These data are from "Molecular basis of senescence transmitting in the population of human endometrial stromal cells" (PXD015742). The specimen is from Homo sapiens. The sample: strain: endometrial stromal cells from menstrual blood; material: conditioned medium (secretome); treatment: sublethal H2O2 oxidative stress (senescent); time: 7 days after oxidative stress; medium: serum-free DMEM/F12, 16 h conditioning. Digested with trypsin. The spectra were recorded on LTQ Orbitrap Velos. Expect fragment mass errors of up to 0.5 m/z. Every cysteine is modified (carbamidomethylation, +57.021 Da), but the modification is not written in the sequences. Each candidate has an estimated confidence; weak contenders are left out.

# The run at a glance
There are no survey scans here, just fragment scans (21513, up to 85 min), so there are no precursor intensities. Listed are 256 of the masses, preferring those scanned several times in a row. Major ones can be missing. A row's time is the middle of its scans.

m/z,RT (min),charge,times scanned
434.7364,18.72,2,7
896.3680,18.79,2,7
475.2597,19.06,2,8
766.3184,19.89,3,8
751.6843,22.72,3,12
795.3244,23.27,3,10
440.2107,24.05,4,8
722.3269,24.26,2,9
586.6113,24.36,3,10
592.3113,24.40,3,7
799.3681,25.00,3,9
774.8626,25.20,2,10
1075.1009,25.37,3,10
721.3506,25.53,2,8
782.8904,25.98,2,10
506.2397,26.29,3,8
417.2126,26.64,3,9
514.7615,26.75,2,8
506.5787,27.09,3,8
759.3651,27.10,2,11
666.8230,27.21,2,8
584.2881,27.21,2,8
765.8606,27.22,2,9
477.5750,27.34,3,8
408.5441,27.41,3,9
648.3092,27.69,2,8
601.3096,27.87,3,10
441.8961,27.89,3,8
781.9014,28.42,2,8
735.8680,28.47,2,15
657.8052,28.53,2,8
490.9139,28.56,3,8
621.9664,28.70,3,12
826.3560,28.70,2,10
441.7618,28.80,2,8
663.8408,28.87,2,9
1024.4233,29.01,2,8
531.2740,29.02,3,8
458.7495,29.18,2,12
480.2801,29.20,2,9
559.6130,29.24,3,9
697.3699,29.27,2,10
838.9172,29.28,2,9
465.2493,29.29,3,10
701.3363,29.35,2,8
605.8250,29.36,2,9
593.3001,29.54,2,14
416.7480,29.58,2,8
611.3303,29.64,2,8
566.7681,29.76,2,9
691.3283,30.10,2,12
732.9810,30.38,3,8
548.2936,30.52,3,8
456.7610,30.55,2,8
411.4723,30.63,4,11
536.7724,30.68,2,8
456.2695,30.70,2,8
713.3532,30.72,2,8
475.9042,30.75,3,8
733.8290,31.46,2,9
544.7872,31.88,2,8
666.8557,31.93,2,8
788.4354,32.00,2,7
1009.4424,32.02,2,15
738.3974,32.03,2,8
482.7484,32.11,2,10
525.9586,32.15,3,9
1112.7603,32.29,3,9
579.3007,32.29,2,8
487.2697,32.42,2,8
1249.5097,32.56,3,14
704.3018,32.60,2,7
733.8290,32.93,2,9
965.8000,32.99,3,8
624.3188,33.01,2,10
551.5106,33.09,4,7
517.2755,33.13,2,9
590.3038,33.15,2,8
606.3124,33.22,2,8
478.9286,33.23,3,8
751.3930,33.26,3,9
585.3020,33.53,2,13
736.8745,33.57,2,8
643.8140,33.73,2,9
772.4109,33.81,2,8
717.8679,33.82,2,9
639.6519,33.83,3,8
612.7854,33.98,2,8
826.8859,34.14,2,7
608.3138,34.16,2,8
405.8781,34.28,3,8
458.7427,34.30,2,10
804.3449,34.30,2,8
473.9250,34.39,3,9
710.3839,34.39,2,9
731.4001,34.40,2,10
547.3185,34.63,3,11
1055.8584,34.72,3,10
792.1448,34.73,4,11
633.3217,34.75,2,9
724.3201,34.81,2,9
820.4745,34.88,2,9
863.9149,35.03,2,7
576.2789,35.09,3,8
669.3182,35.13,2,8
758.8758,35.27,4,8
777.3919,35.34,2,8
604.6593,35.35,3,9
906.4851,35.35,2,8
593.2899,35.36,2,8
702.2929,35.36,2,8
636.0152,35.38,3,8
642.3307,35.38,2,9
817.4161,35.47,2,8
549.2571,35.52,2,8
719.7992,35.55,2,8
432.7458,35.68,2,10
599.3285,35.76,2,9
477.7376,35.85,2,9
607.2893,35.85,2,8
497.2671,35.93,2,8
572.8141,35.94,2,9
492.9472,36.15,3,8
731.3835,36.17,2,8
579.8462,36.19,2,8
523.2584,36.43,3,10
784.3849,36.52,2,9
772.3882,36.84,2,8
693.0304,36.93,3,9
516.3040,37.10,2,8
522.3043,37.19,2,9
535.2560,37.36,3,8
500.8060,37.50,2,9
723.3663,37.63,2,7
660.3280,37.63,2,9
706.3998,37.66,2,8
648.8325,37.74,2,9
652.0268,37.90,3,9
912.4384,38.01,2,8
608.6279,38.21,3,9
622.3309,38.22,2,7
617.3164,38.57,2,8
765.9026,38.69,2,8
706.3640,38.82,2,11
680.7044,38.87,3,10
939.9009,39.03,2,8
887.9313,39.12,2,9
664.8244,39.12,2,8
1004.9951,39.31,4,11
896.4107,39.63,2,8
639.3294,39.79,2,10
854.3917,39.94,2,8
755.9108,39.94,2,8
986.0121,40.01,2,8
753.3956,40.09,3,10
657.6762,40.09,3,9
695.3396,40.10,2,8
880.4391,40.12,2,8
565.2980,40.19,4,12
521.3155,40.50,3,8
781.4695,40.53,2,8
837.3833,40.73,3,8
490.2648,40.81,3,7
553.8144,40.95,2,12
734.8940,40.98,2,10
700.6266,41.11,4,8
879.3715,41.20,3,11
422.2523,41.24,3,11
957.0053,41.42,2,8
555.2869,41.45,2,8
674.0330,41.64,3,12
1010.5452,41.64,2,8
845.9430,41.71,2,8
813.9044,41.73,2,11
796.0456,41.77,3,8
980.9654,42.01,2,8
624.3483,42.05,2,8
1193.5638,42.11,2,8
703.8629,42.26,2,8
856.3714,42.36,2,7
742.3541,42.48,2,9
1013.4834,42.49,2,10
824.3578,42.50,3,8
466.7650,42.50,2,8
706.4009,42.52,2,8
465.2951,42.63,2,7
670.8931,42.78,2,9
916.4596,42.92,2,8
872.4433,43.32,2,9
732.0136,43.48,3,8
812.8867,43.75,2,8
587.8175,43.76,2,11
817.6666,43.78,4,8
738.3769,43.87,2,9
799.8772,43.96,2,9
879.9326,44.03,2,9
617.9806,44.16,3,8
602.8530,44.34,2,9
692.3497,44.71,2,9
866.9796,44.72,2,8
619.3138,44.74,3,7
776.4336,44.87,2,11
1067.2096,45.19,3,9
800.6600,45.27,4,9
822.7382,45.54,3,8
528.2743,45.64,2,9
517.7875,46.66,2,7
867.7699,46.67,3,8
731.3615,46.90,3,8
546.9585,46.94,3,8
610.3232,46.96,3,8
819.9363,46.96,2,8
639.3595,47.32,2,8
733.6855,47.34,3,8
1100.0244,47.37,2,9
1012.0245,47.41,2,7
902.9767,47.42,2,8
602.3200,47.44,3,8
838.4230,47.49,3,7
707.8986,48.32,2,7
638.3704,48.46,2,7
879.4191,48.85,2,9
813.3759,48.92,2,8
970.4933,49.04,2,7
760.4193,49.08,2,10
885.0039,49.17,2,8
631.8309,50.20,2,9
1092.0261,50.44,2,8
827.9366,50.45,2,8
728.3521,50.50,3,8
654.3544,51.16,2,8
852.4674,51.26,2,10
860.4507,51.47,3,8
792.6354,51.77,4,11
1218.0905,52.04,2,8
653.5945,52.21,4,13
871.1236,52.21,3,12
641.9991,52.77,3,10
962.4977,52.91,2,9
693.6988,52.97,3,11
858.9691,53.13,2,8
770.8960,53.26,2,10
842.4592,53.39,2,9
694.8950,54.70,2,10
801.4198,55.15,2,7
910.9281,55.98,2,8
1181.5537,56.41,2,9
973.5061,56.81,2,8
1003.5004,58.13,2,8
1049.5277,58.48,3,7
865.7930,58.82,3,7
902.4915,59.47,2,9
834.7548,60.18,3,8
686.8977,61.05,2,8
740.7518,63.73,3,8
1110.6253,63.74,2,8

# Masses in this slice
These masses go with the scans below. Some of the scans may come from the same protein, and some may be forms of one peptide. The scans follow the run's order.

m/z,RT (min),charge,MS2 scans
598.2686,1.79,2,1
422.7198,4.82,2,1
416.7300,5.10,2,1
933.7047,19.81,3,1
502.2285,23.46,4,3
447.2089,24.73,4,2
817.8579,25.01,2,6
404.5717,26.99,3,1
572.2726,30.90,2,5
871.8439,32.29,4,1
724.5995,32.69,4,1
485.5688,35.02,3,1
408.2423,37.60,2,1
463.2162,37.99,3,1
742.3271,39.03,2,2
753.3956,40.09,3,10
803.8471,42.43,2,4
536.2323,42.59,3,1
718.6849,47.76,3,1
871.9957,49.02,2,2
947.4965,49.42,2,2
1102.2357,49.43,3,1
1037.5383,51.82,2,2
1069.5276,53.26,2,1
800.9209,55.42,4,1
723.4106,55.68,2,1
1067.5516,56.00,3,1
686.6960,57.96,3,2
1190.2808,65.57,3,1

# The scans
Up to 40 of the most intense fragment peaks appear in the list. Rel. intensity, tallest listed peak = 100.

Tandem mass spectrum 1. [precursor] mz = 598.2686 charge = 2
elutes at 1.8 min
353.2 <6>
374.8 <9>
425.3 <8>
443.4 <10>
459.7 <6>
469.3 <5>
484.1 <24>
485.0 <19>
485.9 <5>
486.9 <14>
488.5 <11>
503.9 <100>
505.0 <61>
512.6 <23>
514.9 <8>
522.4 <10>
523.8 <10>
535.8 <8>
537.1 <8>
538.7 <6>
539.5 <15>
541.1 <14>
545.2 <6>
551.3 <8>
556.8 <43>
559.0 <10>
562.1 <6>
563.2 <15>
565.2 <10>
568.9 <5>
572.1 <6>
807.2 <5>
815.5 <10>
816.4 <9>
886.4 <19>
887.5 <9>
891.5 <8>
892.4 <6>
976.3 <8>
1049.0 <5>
Fragment matches: {"815.5": "y7", "886.4": "y8", "512.6": "y9^2+", "891.5": "b8", "353.2": "a4", "541.1": "b5 or y5", "887.5": "y8 isotope"}
Putative peptide: DGHACNHVTGK
Match probability: 0.99
From: Scavenger receptor class F member 2 (SCARF2, Q96GP6)

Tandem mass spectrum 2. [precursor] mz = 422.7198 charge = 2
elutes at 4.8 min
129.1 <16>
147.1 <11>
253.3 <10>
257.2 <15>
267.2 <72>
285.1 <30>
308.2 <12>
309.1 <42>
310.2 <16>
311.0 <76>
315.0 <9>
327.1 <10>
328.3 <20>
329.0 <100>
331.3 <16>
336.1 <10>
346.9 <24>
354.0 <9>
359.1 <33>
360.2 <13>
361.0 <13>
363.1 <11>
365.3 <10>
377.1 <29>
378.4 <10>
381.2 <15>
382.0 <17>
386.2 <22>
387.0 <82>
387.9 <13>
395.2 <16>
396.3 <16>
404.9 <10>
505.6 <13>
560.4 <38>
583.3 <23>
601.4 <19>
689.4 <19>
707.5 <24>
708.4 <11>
Fragment matches: {"147.1": "y1", "331.3": "y3", "560.4": "y5", "707.5": "y6", "285.1": "b2", "386.2": "b3", "601.4": "b5", "129.1": "y1-18", "267.2": "b2-18", "583.3": "b5-18", "257.2": "a2", "708.4": "y6 isotope"}
Putative peptide: HFTQSPK
Match probability: 0.99
From: Coiled-coil domain-containing protein 80 (CCDC80, Q76M96)

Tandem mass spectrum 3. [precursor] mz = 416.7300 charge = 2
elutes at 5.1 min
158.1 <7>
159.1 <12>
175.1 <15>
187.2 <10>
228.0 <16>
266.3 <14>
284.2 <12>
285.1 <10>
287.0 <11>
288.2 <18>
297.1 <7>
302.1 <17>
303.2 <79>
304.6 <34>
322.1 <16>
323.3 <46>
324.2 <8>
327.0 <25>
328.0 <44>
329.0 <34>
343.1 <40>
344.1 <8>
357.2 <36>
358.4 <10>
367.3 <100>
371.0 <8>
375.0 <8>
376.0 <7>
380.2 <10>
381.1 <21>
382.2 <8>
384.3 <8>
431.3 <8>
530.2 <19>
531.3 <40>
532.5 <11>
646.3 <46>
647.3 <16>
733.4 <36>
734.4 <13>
Fragment matches: {"303.2": "y2", "531.3": "y4", "266.3": "y4^2+", "646.3": "y5", "733.4": "y6", "367.3": "y6^2+", "187.2": "b2", "302.1": "b3", "530.2": "b5", "284.2": "b3-18", "159.1": "a2", "532.5": "y4 isotope", "647.3": "y5 isotope", "734.4": "y6 isotope"}
Putative peptide: VSDLDRK
Match probability: 0.75
From: Laminin subunit gamma-1 (LAMC1, P11047), if the peptide is right

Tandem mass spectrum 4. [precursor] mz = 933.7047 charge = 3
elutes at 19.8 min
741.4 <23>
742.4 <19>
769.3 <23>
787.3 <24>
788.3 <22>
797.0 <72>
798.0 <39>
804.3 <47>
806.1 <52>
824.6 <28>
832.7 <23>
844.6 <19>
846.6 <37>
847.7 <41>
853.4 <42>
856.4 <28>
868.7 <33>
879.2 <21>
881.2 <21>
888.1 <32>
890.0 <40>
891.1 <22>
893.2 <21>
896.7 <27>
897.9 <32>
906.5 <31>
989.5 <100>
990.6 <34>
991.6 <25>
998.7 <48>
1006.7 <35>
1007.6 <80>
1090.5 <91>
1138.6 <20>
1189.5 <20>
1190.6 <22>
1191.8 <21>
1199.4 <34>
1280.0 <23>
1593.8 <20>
Fragment matches: {"804.3": "y6", "989.5": "y8", "1090.5": "y9", "1189.5": "y10", "1593.8": "y13", "890.0": "y15^2+", "1199.4": "y20^2+", "853.4": "y21^3+", "787.3": "b6", "806.1": "b13^2+", "998.7": "b17^2+", "769.3": "b6-18", "856.4": "a7", "797.0": "b13-18^2+ or y13^2+", "990.6": "y8 isotope"}
Putative peptide: ELCSCHPHGQCEDVTGQCTCHAR
Match probability: 0.90
From: Scavenger receptor class F member 2 (SCARF2, Q96GP6)

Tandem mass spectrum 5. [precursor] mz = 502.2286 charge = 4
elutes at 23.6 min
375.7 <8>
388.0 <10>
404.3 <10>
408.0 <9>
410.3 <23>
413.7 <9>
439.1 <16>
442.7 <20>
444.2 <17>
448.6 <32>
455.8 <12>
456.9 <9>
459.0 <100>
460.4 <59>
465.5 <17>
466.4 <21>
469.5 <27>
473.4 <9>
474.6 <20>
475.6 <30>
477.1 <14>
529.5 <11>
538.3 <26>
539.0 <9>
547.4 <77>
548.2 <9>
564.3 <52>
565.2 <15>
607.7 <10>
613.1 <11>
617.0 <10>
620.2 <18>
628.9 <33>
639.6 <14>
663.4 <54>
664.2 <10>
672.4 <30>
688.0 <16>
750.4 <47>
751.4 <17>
Fragment matches: {"477.1": "y4", "564.3": "y5", "663.4": "y6", "750.4": "y7", "639.6": "y11^2+", "547.4": "b9^2+", "628.9": "b10^2+", "672.4": "b11^2+ or b5", "565.2": "y5 isotope", "751.4": "y7 isotope"}
Putative peptide: QDKHYGYNSYSVSNSEK
Match probability: 0.99
From: Cathepsin B (CTSB, P07858)

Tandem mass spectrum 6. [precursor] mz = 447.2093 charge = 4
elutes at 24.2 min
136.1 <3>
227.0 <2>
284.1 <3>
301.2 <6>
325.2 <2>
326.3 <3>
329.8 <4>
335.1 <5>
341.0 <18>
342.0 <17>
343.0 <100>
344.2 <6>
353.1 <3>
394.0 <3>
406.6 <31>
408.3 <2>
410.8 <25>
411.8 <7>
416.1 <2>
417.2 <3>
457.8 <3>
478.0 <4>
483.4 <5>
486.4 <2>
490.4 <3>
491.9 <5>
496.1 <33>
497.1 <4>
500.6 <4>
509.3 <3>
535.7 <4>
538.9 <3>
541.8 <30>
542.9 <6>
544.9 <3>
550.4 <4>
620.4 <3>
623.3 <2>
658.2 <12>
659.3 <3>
Fragment matches: {"417.2": "y4", "284.1": "b3", "341.0": "b4", "658.2": "b7", "659.3": "b7 isotope"}
Putative peptide: LVAGEMGQNEPDQGGQR
Match probability: 0.90
From: 3-hydroxyacyl-CoA dehydrogenase type-2 (HSD17B10, Q99714)

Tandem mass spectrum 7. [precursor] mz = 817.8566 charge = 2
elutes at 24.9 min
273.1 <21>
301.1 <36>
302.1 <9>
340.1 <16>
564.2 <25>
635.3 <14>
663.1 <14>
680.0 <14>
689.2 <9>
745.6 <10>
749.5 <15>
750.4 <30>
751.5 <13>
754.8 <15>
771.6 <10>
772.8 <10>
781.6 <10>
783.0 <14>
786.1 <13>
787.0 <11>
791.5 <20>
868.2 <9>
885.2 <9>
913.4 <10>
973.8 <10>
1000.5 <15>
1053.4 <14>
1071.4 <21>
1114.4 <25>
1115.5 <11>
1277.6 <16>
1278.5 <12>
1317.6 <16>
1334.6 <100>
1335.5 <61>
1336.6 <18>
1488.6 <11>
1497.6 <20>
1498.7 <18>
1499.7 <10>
Fragment matches: {"564.2": "y5", "750.4": "y7", "913.4": "y8", "1000.5": "y9", "1114.4": "y10", "1277.6": "y11", "1334.6": "y12", "1497.6": "y13", "749.5": "y13^2+", "301.1": "b2", "635.3": "b5", "885.2": "b7", "1071.4": "b9", "1488.6": "b13", "1317.6": "y12-17", "340.1": "b3-18", "868.2": "b7-17", "1053.4": "b9-18", "273.1": "a2", "751.5": "y7 isotope", "1115.5": "y10 isotope", "1278.5": "y11 isotope", "1335.5": "y12 isotope", "1498.7": "y13 isotope"}
Putative peptide: HYGYNSYSVSNSEK
Match probability: 0.99
From: Cathepsin B (CTSB, P07858)

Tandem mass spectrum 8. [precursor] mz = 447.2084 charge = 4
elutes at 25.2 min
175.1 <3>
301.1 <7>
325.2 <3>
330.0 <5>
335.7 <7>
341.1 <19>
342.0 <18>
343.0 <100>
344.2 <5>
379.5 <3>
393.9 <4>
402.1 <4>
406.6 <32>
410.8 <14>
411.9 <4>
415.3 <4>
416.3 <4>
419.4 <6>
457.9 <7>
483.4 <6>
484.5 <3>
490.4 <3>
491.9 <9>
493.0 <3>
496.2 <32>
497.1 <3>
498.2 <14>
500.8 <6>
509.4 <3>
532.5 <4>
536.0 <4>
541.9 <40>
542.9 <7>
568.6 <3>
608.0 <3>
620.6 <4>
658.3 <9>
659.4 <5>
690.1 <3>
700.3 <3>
Fragment matches: {"175.1": "y1", "500.8": "y9^2+", "341.1": "b4", "658.3": "b7", "491.9": "y9-18^2+", "659.4": "b7 isotope"}
Putative peptide: LVAGEMGQNEPDQGGQR
Match probability: 0.90
From: 3-hydroxyacyl-CoA dehydrogenase type-2 (HSD17B10, Q99714)

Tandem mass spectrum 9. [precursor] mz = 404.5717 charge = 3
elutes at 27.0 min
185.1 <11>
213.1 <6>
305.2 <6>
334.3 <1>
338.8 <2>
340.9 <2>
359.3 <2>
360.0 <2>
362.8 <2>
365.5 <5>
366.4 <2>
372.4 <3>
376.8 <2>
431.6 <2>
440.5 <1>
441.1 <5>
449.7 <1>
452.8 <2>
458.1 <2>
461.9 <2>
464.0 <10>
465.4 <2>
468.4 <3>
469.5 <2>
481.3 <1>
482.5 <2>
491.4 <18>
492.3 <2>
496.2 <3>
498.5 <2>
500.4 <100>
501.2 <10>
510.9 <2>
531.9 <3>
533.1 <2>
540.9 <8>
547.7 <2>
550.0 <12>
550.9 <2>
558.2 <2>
Fragment matches: {"550.0": "y11^2+", "185.1": "b2", "376.8": "b8^2+", "500.4": "y5-17", "540.9": "y11-18^2+", "501.2": "y5-17 isotope"}
Putative peptide: LARGPSLGEALK
Match probability: 0.50
Close rivals: LLNTSPKVPDK [0.10]
The evidence is split between these peptides.
From: Dynein heavy chain domain-containing protein 1 (DNHD1, Q96M86), if the peptide is right

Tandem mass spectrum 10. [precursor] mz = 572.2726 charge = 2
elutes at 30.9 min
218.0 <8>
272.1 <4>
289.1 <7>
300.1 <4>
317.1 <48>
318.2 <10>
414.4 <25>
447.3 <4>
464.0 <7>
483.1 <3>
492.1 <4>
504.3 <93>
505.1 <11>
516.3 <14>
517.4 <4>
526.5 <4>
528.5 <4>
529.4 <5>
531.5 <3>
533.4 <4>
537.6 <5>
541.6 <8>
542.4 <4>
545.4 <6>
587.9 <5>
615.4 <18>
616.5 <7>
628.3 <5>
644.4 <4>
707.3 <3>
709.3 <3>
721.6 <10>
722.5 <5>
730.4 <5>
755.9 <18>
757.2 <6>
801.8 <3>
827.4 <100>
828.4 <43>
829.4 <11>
Fragment matches: {"516.3": "y4", "615.4": "y5", "730.4": "y6", "827.4": "y7", "414.4": "y7^2+", "218.0": "b2", "317.1": "b3", "628.3": "b6", "289.1": "a3", "517.4": "y4 isotope", "616.5": "y5 isotope", "828.4": "y7 isotope"}
Putative peptide: CGVPDVGHFR
Match probability: 0.99
From: Stromelysin-1 (MMP3, P08254)

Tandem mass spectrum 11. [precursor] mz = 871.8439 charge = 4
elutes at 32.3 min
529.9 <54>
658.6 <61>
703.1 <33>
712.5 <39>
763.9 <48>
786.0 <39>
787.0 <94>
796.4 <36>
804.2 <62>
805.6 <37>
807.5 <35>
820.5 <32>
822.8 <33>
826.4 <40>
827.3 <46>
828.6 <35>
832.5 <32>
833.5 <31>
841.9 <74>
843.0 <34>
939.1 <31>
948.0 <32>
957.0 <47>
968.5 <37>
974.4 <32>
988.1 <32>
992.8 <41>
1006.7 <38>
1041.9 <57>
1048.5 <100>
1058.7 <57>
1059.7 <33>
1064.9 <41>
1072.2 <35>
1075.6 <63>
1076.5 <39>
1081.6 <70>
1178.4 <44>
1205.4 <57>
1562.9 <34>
Fragment matches: {"1058.7": "y11", "787.0": "y15^2+", "1075.6": "y20^2+", "957.0": "b18^2+", "948.0": "b18-18^2+", "1059.7": "y11 isotope"}
Putative peptide: CSDGYYGDSTAGTSSDCQPCPCPGGSSCAVVPK
Match probability: 0.60
From: Laminin subunit gamma-1 (LAMC1, P11047), if the peptide is right

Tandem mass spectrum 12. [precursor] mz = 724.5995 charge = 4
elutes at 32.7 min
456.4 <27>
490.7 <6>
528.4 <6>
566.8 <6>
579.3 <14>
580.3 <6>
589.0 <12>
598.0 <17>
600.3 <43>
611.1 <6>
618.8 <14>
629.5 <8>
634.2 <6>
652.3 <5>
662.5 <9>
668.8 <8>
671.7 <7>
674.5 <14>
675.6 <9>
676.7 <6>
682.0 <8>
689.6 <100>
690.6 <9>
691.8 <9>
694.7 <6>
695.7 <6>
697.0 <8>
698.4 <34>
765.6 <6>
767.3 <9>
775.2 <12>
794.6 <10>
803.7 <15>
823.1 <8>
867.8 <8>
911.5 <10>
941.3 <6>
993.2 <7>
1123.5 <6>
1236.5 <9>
Fragment matches: {"528.4": "y6", "629.5": "y7", "911.5": "y10", "456.4": "y10^2+", "598.0": "y13^2+", "662.5": "y14^2+", "775.2": "y17^2+", "803.7": "y18^2+", "867.8": "y19^2+", "579.3": "b8", "674.5": "b16^2+", "993.2": "b23^2+", "794.6": "y18-18^2+", "580.3": "b8 isotope"}
Putative peptide: GPPGAAGAPGPQGFQGPAGEPGEPGQTGPAGAR
Match probability: 0.90
From: Collagen alpha-2(I) chain (COL1A2, P08123)

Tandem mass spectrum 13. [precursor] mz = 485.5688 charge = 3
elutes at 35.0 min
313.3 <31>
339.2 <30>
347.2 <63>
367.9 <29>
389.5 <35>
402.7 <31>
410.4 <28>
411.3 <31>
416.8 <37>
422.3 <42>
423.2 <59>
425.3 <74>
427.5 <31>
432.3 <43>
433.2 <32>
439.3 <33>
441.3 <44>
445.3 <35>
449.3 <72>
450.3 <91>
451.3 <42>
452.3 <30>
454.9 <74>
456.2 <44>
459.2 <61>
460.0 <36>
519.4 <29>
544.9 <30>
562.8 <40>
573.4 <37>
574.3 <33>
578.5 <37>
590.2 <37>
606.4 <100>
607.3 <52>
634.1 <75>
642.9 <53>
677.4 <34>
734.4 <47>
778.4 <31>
Fragment matches: {"432.3": "y4", "519.4": "y5", "606.4": "y6", "677.4": "y7", "339.2": "y7^2+", "734.4": "y8", "367.9": "y8^2+", "441.3": "y9^2+", "578.5": "y11^2+", "642.9": "y12^2+", "778.4": "b7", "425.3": "b8^2+", "562.8": "b11^2+", "607.3": "y6 isotope"}
Putative peptide: GLECNFGASSTALK
Match probability: 0.99
From: CCN family member 1 (CCN1, O00622)

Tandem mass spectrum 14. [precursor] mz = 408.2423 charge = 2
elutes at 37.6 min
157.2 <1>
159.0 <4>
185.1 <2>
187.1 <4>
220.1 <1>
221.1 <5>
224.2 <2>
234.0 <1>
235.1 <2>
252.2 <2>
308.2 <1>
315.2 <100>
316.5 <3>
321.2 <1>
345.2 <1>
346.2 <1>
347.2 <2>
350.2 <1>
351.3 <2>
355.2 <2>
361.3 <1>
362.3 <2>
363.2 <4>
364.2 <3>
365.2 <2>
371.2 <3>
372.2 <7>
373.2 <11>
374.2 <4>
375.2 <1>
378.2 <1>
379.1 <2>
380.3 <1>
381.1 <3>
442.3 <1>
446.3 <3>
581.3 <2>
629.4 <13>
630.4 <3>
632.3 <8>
Fragment matches: none
Putative peptide: unidentified

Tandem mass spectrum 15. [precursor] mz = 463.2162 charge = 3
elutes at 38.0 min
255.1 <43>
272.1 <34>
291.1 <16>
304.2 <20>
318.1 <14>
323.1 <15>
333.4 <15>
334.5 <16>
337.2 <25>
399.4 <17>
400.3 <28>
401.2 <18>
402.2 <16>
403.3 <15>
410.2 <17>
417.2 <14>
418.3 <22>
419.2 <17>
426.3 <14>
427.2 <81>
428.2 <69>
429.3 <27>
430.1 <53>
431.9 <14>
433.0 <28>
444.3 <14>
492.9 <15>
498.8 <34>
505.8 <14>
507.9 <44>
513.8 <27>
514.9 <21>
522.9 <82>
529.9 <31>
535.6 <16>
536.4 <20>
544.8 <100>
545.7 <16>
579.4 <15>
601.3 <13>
Fragment matches: {"400.3": "y4", "399.4": "y7^2+", "304.2": "a3"}
Putative peptide: MLSSTAM[Oxidation]YSAPGR
Match probability: 0.60
Close rivals: M[Oxidation]LSSTAMYSAPGR [0.25]
Same sequence; the site is what is uncertain.
From: Proteasome subunit beta type-1 (PSMB1, P20618)

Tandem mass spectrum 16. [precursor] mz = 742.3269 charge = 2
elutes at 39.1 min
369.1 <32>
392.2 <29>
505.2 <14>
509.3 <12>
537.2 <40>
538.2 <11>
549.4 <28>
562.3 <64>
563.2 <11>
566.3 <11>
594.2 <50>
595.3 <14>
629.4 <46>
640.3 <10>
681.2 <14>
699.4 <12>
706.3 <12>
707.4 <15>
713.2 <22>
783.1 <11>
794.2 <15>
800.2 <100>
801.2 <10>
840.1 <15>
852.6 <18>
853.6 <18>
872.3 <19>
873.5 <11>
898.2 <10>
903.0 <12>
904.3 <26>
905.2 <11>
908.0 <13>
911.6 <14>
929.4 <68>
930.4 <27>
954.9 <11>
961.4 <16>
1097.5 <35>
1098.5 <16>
Fragment matches: {"392.2": "y3", "505.2": "y4", "562.3": "y5", "872.3": "y7", "929.4": "y8", "1097.5": "y10", "549.4": "y10^2+", "629.4": "y11^2+", "369.1": "b3-18", "537.2": "b5-18", "594.2": "b6-18", "904.3": "b8-18", "961.4": "b9-18", "538.2": "b5-18 isotope", "563.2": "y5 isotope", "595.3": "b6-18 isotope", "873.5": "y7 isotope", "905.2": "b8-18 isotope", "930.4": "y8 isotope", "1098.5": "y10 isotope"}
Putative peptide: EPCPAGFYGLGCR
Match probability: 0.99
From: Scavenger receptor class F member 2 (SCARF2, Q96GP6)

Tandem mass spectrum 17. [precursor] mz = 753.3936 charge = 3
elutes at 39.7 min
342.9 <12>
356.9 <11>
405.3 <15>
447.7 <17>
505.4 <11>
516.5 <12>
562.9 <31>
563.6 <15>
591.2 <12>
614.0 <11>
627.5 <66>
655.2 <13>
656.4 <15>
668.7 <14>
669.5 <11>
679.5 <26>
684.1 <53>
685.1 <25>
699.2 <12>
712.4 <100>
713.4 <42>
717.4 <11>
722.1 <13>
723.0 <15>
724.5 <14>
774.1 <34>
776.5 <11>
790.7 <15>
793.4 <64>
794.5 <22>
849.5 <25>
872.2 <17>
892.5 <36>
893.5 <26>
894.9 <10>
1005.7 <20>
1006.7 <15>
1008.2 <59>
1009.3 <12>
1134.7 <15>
Fragment matches: {"679.5": "y5", "793.4": "y6", "892.5": "y7", "1005.7": "y8", "1134.7": "y9", "774.1": "y13^2+", "1008.2": "y17^2+", "712.4": "b6", "356.9": "b6^2+", "405.3": "b7^2+", "505.4": "b9^2+", "562.9": "b10^2+", "627.5": "b11^2+", "684.1": "b12^2+", "790.7": "b14^2+", "872.2": "b15^2+", "776.5": "y6-17", "516.5": "y4 or y13^3+", "724.5": "b13-18^2+ or y18^3+", "713.4": "b6 isotope", "794.5": "y6 isotope", "893.5": "y7 isotope", "1006.7": "y8 isotope"}
Putative peptide: SRPSFHPLSDELVNYVNKR
Match probability: 0.99
From: Cathepsin B (CTSB, P07858)

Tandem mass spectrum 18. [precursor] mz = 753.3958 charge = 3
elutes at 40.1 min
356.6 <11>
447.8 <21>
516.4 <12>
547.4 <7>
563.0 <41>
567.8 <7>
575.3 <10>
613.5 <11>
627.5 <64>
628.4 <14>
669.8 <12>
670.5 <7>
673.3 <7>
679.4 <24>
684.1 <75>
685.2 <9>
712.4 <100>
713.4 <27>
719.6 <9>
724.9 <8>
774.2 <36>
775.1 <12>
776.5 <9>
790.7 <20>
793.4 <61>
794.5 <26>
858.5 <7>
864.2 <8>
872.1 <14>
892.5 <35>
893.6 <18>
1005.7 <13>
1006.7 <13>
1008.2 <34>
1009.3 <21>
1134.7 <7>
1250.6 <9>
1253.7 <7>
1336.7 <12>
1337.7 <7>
Same precursor as scan 17 and at about the same time. Recurring here: scan 17's b15^2+, y5, y6, y7, y8, y9, y13^2+ and y17^2+.
Fragment matches: {"516.4": "y4", "679.4": "y5", "793.4": "y6", "892.5": "y7", "1005.7": "y8", "1134.7": "y9", "567.8": "y9^2+", "1336.7": "y11", "774.2": "y13^2+", "1008.2": "y17^2+", "575.3": "b5", "712.4": "b6", "356.6": "b6^2+", "563.0": "b10^2+", "1253.7": "b11", "627.5": "b11^2+", "684.1": "b12^2+", "790.7": "b14^2+", "872.1": "b15^2+", "547.4": "a5", "713.4": "b6 isotope", "794.5": "y6 isotope", "893.6": "y7 isotope", "1337.7": "y11 isotope"}
Putative peptide: SRPSFHPLSDELVNYVNKR
Match probability: 0.99
From: Cathepsin B (CTSB, P07858)

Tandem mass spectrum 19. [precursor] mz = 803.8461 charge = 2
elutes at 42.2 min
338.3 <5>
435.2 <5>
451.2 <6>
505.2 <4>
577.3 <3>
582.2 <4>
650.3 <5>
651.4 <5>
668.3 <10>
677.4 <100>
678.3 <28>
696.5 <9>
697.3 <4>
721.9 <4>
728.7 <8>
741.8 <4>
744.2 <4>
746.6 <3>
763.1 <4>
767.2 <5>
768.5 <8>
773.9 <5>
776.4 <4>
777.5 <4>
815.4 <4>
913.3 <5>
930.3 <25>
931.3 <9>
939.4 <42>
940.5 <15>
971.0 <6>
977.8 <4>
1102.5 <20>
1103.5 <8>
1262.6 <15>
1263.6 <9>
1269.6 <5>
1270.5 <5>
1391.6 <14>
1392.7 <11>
Fragment matches: {"338.3": "y2", "451.2": "y3", "677.4": "y5", "939.4": "y7", "1102.5": "y8", "1262.6": "y9", "1391.6": "y10", "696.5": "y10^2+", "505.2": "b4", "668.3": "b5", "815.4": "b6", "930.3": "b7", "1269.6": "b10", "650.3": "b5-18", "913.3": "b7-17", "678.3": "y5 isotope", "931.3": "b7 isotope", "940.5": "y7 isotope", "1103.5": "y8 isotope", "1263.6": "y9 isotope", "1270.5": "b10 isotope", "1392.7": "y10 isotope"}
Putative peptide: SQECYFDPELYR
Match probability: 0.99
From: Laminin subunit gamma-1 (LAMC1, P11047)

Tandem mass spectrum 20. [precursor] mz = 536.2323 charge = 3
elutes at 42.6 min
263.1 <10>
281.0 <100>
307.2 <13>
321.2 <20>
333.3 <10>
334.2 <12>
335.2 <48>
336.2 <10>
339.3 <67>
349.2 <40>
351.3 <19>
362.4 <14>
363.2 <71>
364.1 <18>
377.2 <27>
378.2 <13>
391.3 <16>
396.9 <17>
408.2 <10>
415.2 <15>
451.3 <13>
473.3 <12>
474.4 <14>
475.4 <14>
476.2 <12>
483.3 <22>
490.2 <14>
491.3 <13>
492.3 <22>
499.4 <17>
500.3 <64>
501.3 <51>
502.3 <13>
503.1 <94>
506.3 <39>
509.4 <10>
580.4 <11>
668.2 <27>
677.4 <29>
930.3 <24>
Same neutral mass as scan 19, at another charge and at about the same time. Recurring here: that scan's b5, b7, y3 and y5.
Fragment matches: {"451.3": "y3", "580.4": "y4", "677.4": "y5", "339.3": "y5^2+", "396.9": "y6^2+", "668.2": "b5", "408.2": "b6^2+", "930.3": "b7", "321.2": "y2-17"}
Putative peptide: SQECYFDPELYR
Match probability: 0.90
From: Laminin subunit gamma-1 (LAMC1, P11047)

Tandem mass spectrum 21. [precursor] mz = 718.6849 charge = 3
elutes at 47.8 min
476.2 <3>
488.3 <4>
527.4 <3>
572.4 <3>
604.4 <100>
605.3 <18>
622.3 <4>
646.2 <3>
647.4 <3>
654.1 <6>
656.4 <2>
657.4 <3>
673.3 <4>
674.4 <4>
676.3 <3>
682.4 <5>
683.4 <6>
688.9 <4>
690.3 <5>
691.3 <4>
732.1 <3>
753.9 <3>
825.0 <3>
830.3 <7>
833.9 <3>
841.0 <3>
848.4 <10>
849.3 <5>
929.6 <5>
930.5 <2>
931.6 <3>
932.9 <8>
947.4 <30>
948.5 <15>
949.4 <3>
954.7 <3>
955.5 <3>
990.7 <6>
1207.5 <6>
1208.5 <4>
Fragment matches: {"488.3": "y4", "1207.5": "y10", "604.4": "y10^2+", "841.0": "y15^2+", "690.3": "b7", "848.4": "b9", "947.4": "b10", "833.9": "b16^2+", "849.3": "b9 isotope", "948.5": "b10 isotope", "1208.5": "y10 isotope"}
Putative peptide: VFVGATDSAVPCAM[Oxidation]MLELAR
Match probability: 0.75
Close rivals: VFVGATDSAVPCAMM[Oxidation]LELAR [0.15]
Same sequence; the site is what is uncertain.
From: Glutaminyl-peptide cyclotransferase (QPCT, Q16769)

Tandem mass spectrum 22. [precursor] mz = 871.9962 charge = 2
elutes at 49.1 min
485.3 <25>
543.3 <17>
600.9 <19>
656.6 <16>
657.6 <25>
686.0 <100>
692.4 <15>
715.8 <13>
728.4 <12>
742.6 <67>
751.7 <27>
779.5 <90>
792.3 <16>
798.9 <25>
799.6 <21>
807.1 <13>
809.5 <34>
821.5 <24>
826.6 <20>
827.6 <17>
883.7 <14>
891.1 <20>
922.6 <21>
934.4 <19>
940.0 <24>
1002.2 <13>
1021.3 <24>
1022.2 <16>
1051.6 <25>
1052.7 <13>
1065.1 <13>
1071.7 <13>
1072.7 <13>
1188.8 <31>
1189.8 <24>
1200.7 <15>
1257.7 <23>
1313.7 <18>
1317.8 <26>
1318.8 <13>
Fragment matches: {"543.3": "y5", "809.5": "y7", "922.6": "y8", "1051.6": "y9", "1188.8": "y10", "1317.8": "y11", "751.7": "y13^2+", "692.4": "b6", "821.5": "b7", "1071.7": "b9", "1200.7": "b10", "600.9": "b10^2+", "1313.7": "b11", "657.6": "b11^2+", "686.0": "b12^2+", "742.6": "b13^2+ or y13-18^2+", "1052.7": "y9 isotope", "1189.8": "y10 isotope", "1318.8": "y11 isotope"}
Putative peptide: LQAIEHELHELGLLK
Match probability: 0.99
From: Glutaminyl-peptide cyclotransferase (QPCT, Q16769)

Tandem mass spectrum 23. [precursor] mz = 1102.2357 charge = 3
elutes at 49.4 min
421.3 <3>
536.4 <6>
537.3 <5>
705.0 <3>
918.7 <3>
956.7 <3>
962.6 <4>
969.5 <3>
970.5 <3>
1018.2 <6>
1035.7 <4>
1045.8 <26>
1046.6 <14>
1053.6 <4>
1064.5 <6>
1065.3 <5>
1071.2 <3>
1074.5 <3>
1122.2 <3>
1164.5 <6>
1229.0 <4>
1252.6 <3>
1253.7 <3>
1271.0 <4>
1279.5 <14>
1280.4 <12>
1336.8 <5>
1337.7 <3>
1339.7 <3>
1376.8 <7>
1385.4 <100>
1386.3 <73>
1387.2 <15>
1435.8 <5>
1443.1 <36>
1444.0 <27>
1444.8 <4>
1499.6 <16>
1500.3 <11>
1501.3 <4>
Fragment matches: {"969.5": "y11", "705.0": "y15^2+", "1229.0": "y24^2+", "1279.5": "y25^2+", "1336.8": "y26^2+", "1385.4": "y27^2+", "1443.1": "y28^2+", "1499.6": "y29^2+", "1045.8": "y30^3+", "421.3": "b4", "536.4": "b5", "1500.3": "b30-18^2+"}
Putative peptide: IGHLDPDTEYEISVLLTRPGEGGTGSPGPALR
Match probability: 0.90
From: Receptor-type tyrosine-protein phosphatase mu (PTPRM, P28827)

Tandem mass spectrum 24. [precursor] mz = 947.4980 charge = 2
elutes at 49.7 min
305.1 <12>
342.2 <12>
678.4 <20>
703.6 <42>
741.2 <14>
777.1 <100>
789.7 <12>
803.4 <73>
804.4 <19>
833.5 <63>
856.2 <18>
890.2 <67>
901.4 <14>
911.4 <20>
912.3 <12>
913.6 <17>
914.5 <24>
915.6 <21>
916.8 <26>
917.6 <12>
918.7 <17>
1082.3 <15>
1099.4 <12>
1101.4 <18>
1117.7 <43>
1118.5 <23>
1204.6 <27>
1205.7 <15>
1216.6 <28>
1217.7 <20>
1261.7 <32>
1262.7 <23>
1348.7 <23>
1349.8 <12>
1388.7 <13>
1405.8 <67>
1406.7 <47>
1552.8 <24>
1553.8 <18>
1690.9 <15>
Fragment matches: {"305.1": "y3", "678.4": "y6", "1117.7": "y9", "1204.6": "y10", "1261.7": "y11", "1348.7": "y12", "1405.8": "y13", "703.6": "y13^2+", "1552.8": "y14", "777.1": "y14^2+", "833.5": "y15^2+", "890.2": "y16^2+", "342.2": "b3", "1216.6": "b11", "1690.9": "b15", "914.5": "y8-17", "1388.7": "y13-17", "1118.5": "y9 isotope", "1205.7": "y10 isotope", "1217.7": "b11 isotope", "1262.7": "y11 isotope", "1349.8": "y12 isotope", "1406.7": "y13 isotope", "1553.8": "y14 isotope"}
Putative peptide: DLLFGSGSWPRPYLTGK
Match probability: 0.99
From: Beta-hexosaminidase subunit alpha (HEXA, P06865)

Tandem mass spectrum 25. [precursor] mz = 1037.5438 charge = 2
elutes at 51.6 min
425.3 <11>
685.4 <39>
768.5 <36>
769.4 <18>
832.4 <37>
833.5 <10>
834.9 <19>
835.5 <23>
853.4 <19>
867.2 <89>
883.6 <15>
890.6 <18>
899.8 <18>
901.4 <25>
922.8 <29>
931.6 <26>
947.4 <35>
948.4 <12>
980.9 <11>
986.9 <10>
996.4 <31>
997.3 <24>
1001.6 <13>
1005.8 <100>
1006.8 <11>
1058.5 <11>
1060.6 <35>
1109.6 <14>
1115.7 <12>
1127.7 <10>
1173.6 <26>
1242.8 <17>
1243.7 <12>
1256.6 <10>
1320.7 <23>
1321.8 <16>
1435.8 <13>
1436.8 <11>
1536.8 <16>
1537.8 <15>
Fragment matches: {"425.3": "y3", "685.4": "y5", "832.4": "y6", "947.4": "y7", "1060.6": "y8", "1173.6": "y9", "1320.7": "y10", "1435.8": "y11", "1536.8": "y12", "867.2": "y14^2+", "931.6": "y15^2+", "901.4": "b8", "1127.7": "b10", "1242.8": "b11", "1109.6": "b10-18", "833.5": "y6 isotope", "948.4": "y7 isotope", "1243.7": "b11 isotope", "1321.8": "y10 isotope", "1436.8": "y11 isotope", "1537.8": "y12 isotope"}
Putative peptide: LVEPVTDFLLDM[Oxidation]PYHIR
Match probability: 0.99
From: Platelet-derived growth factor receptor beta (PDGFRB, P09619)

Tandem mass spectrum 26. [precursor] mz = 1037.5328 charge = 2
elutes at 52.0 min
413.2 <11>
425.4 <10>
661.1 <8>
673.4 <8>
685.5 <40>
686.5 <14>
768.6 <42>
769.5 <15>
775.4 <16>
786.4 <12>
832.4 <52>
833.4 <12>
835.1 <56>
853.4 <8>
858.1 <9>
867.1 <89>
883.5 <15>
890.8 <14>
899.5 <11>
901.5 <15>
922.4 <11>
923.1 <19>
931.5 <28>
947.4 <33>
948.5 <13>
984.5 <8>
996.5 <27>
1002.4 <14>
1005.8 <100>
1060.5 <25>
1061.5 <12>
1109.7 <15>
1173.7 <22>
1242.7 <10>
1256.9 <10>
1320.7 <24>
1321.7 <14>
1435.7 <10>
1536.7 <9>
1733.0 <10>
Same precursor as scan 25 and at about the same time. Recurring here: scan 25's y7, y8, y9, y10, y11, y12, y14^2+ and y15^2+.
Fragment matches: {"425.4": "y3", "685.5": "y5", "832.4": "y6", "947.4": "y7", "1060.5": "y8", "1173.7": "y9", "1320.7": "y10", "661.1": "y10^2+", "1435.7": "y11", "1536.7": "y12", "768.6": "y12^2+", "1733.0": "y14", "867.1": "y14^2+", "931.5": "y15^2+", "901.5": "b8", "1242.7": "b11", "858.1": "y14-18^2+", "883.5": "b8-18", "996.5": "b9-18", "1109.7": "b10-18", "686.5": "y5 isotope", "833.4": "y6 isotope", "948.5": "y7 isotope", "1061.5": "y8 isotope", "1321.7": "y10 isotope"}
Putative peptide: LVEPVTDFLLDM[Oxidation]PYHIR
Match probability: 0.99
From: Platelet-derived growth factor receptor beta (PDGFRB, P09619)

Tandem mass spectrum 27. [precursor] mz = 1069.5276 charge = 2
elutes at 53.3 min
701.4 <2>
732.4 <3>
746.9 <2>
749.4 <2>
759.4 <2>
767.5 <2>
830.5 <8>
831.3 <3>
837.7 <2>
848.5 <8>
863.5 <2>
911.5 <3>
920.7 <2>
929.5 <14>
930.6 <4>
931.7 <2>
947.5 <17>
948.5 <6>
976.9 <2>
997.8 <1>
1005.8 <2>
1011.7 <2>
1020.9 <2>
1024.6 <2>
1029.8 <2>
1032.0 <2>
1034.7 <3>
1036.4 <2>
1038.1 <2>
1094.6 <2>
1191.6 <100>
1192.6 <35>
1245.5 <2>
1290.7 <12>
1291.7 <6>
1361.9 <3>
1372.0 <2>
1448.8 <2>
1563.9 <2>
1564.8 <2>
Fragment matches: {"732.4": "y6", "863.5": "y7", "1094.6": "y9", "1191.6": "y10", "1290.7": "y11", "1361.9": "y12", "1448.8": "y13", "848.5": "b9", "947.5": "b10", "759.4": "b8-18", "830.5": "b9-18", "929.5": "b10-18", "749.4": "a8", "831.3": "b9-18 isotope", "930.6": "b10-18 isotope", "948.5": "b10 isotope", "1192.6": "y10 isotope", "1291.7": "y11 isotope"}
Putative peptide: VFVGATDSAVPCAMMLELAR
Match probability: 0.90
From: Glutaminyl-peptide cyclotransferase (QPCT, Q16769)

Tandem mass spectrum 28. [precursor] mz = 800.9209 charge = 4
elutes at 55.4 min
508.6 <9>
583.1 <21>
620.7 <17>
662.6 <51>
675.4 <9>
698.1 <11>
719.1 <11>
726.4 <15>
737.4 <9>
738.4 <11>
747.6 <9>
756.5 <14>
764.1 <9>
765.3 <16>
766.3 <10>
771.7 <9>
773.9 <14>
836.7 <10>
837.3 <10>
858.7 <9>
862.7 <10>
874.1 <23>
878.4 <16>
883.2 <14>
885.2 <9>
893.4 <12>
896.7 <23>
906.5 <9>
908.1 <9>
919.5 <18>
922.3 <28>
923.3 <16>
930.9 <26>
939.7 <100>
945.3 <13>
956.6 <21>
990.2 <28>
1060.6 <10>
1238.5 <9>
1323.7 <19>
Fragment matches: {"726.4": "y6", "1323.7": "y13", "662.6": "y13^2+", "719.1": "y14^2+", "698.1": "b12^2+", "883.2": "b15^2+", "939.7": "b16^2+", "1238.5": "b23^2+", "990.2": "b27^3+"}
Putative peptide: KLEPELHLISSFWPSLPSGVDAAYEVTSK
Match probability: 0.90
From: Stromelysin-1 (MMP3, P08254)

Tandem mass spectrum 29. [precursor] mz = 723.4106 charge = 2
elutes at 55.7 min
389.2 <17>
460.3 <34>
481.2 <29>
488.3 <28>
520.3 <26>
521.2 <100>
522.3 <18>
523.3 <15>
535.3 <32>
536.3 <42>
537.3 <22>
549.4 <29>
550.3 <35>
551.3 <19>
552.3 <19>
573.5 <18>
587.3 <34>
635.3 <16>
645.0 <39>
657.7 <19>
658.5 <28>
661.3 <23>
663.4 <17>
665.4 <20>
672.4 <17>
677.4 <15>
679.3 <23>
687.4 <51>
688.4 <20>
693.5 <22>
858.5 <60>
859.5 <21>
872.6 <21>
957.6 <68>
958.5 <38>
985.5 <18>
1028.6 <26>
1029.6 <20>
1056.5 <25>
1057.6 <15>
Fragment matches: {"460.3": "y4", "687.4": "y6", "872.6": "y8", "389.2": "b3", "858.5": "b8", "550.3": "b10^2+", "688.4": "y6 isotope", "859.5": "b8 isotope"}
Putative peptide: YQPKGGQVQIVTK
Match probability: 0.70
From: Microtubule-associated protein 2 (MAP2, P11137), if the peptide is right

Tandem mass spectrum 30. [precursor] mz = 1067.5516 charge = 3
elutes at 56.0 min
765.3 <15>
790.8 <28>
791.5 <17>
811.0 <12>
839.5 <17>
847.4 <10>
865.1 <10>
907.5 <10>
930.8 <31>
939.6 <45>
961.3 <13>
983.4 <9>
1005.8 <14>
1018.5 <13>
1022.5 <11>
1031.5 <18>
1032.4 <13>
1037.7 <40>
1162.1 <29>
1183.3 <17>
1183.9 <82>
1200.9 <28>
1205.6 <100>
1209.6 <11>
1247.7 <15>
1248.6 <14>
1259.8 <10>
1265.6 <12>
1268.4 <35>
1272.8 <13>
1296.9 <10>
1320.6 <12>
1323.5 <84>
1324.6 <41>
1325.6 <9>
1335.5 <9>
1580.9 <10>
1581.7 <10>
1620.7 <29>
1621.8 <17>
Fragment matches: {"983.4": "y9", "1323.5": "y13", "1620.7": "y16", "811.0": "y16^2+", "847.4": "b7", "1247.7": "b11", "1580.9": "b13", "790.8": "b13^2+", "839.5": "b14^2+", "939.6": "b16^2+", "1031.5": "b18^2+", "1209.6": "y12-17", "930.8": "b16-18^2+", "1022.5": "b18-18^2+", "1248.6": "b11 isotope", "1324.6": "y13 isotope", "1581.7": "b13 isotope", "1621.8": "y16 isotope"}
Putative peptide: KLEPELHLISSFWPSLPSGVDAAYEVTSK
Match probability: 0.90
From: Stromelysin-1 (MMP3, P08254)

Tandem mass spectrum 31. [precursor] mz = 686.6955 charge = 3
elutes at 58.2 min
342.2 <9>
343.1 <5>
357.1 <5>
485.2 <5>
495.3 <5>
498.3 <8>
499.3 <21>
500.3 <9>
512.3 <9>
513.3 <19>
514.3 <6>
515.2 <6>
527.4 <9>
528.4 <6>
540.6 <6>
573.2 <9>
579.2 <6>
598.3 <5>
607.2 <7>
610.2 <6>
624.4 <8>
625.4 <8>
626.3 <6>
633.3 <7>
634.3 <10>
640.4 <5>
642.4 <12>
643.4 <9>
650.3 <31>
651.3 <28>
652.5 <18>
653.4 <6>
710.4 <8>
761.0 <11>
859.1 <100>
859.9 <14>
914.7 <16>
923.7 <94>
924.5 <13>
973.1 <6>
Against scan 26, this peptide measures about 15.99 Da lighter. Shifted by that mass, divided by the ion's charge: that scan's y12^2+ to 761.0, y14^2+ to 859.1, y15^2+ to 923.7.
Fragment matches: {"579.2": "y9^2+", "710.4": "y11^2+", "761.0": "y12^2+", "859.1": "y14^2+", "573.2": "y14^3+", "923.7": "y15^2+", "973.1": "y16^2+", "342.2": "b3", "914.7": "y15-18^2+"}
Putative peptide: LVEPVTDFLLDMPYHIR
Match probability: 0.99
From: Platelet-derived growth factor receptor beta (PDGFRB, P09619)

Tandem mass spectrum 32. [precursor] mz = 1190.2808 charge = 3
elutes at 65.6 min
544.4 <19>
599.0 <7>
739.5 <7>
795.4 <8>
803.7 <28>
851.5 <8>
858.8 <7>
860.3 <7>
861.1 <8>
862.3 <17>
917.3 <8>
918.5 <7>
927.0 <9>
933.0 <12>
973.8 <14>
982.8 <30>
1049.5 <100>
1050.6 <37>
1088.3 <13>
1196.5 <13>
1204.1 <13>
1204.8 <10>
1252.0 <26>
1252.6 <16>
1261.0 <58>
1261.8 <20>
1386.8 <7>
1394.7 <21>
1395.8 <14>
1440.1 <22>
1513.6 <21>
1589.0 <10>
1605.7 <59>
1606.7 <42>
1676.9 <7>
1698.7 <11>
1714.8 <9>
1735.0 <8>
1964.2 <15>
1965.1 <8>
Fragment matches: {"544.4": "y5", "1049.5": "y9", "1196.5": "y10", "599.0": "y10^2+", "1394.7": "y12", "1605.7": "y14", "803.7": "y14^2+", "1676.9": "y15", "862.3": "b16^2+", "1964.2": "b19", "982.8": "b19^2+", "1088.3": "b21^2+", "1261.0": "b24^2+", "1440.1": "b27^2+", "1513.6": "b28^2+", "973.8": "b19-18^2+", "1050.6": "y9 isotope", "1395.8": "y12 isotope", "1606.7": "y14 isotope", "1965.1": "b19 isotope"}
Putative peptide: GTSQLHGM[Oxidation]DLLVLLDLIGAPNPTFPNFFPNSAR
Match probability: 0.90
From: Glutaminyl-peptide cyclotransferase (QPCT, Q16769)

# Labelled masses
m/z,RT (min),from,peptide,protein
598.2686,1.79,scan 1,DGHACNHVTGK,SCARF2
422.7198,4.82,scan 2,HFTQSPK,CCDC80
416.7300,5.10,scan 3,VSDLDRK (uncertain),"LAMC1, if the peptide is right"
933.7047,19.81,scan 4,ELCSCHPHGQCEDVTGQCTCHAR,SCARF2
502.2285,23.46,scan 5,QDKHYGYNSYSVSNSEK,CTSB
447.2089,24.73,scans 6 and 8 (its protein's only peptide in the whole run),LVAGEMGQNEPDQGGQR,HSD17B10 (rests on one peptide)
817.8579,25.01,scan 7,HYGYNSYSVSNSEK,CTSB
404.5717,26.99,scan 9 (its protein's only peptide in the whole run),LARGPSLGEALK (uncertain),"DNHD1, if the peptide is right (rests on one peptide)"
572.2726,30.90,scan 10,CGVPDVGHFR,MMP3
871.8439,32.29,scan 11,CSDGYYGDSTAGTSSDCQPCPCPGGSSCAVVPK (uncertain),"LAMC1, if the peptide is right"
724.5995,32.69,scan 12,GPPGAAGAPGPQGFQGPAGEPGEPGQTGPAGAR,COL1A2
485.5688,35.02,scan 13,GLECNFGASSTALK,CCN1
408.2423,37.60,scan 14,unknown,-
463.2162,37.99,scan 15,MLSSTAM[Oxidation]YSAPGR (site uncertain),PSMB1
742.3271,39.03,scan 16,EPCPAGFYGLGCR,SCARF2
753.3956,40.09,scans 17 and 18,SRPSFHPLSDELVNYVNKR,CTSB
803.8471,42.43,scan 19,SQECYFDPELYR,LAMC1
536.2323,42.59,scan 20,SQECYFDPELYR,LAMC1
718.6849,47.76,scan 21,VFVGATDSAVPCAM[Oxidation]MLELAR (site uncertain),QPCT
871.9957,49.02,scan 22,LQAIEHELHELGLLK,QPCT
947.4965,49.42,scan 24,DLLFGSGSWPRPYLTGK,HEXA
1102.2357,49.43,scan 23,IGHLDPDTEYEISVLLTRPGEGGTGSPGPALR,PTPRM
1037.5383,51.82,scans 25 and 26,LVEPVTDFLLDM[Oxidation]PYHIR,PDGFRB
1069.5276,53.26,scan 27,VFVGATDSAVPCAMMLELAR,QPCT
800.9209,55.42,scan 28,KLEPELHLISSFWPSLPSGVDAAYEVTSK,MMP3
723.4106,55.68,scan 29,YQPKGGQVQIVTK (uncertain),"MAP2, if the peptide is right"
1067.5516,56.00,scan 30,KLEPELHLISSFWPSLPSGVDAAYEVTSK,MMP3
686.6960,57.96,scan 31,LVEPVTDFLLDMPYHIR,PDGFRB
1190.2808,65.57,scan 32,GTSQLHGM[Oxidation]DLLVLLDLIGAPNPTFPNFFPNSAR,QPCT

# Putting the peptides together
- Scans 1, 4 and 16: 3 peptides of Scavenger receptor class F member 2 (SCARF2, Q96GP6). These scans cover residues 124-146, 271-283 and 336-346 of its 871 residues.
- Scans 5, 7, 17 and 18: 3 peptides of Cathepsin B (CTSB, P07858). These scans cover residues 19-37 and 221-237 of its 339 residues.
- Scans 10, 28 and 30: 2 peptides of Stromelysin-1 (MMP3, P08254). These scans cover residues 92-101 and 321-349 of its 477 residues.
- Scans 21, 22, 27 and 32: 3 peptides of Glutaminyl-peptide cyclotransferase (QPCT, Q16769). These scans cover residues 153-172, 234-266 and 271-285 of its 361 residues.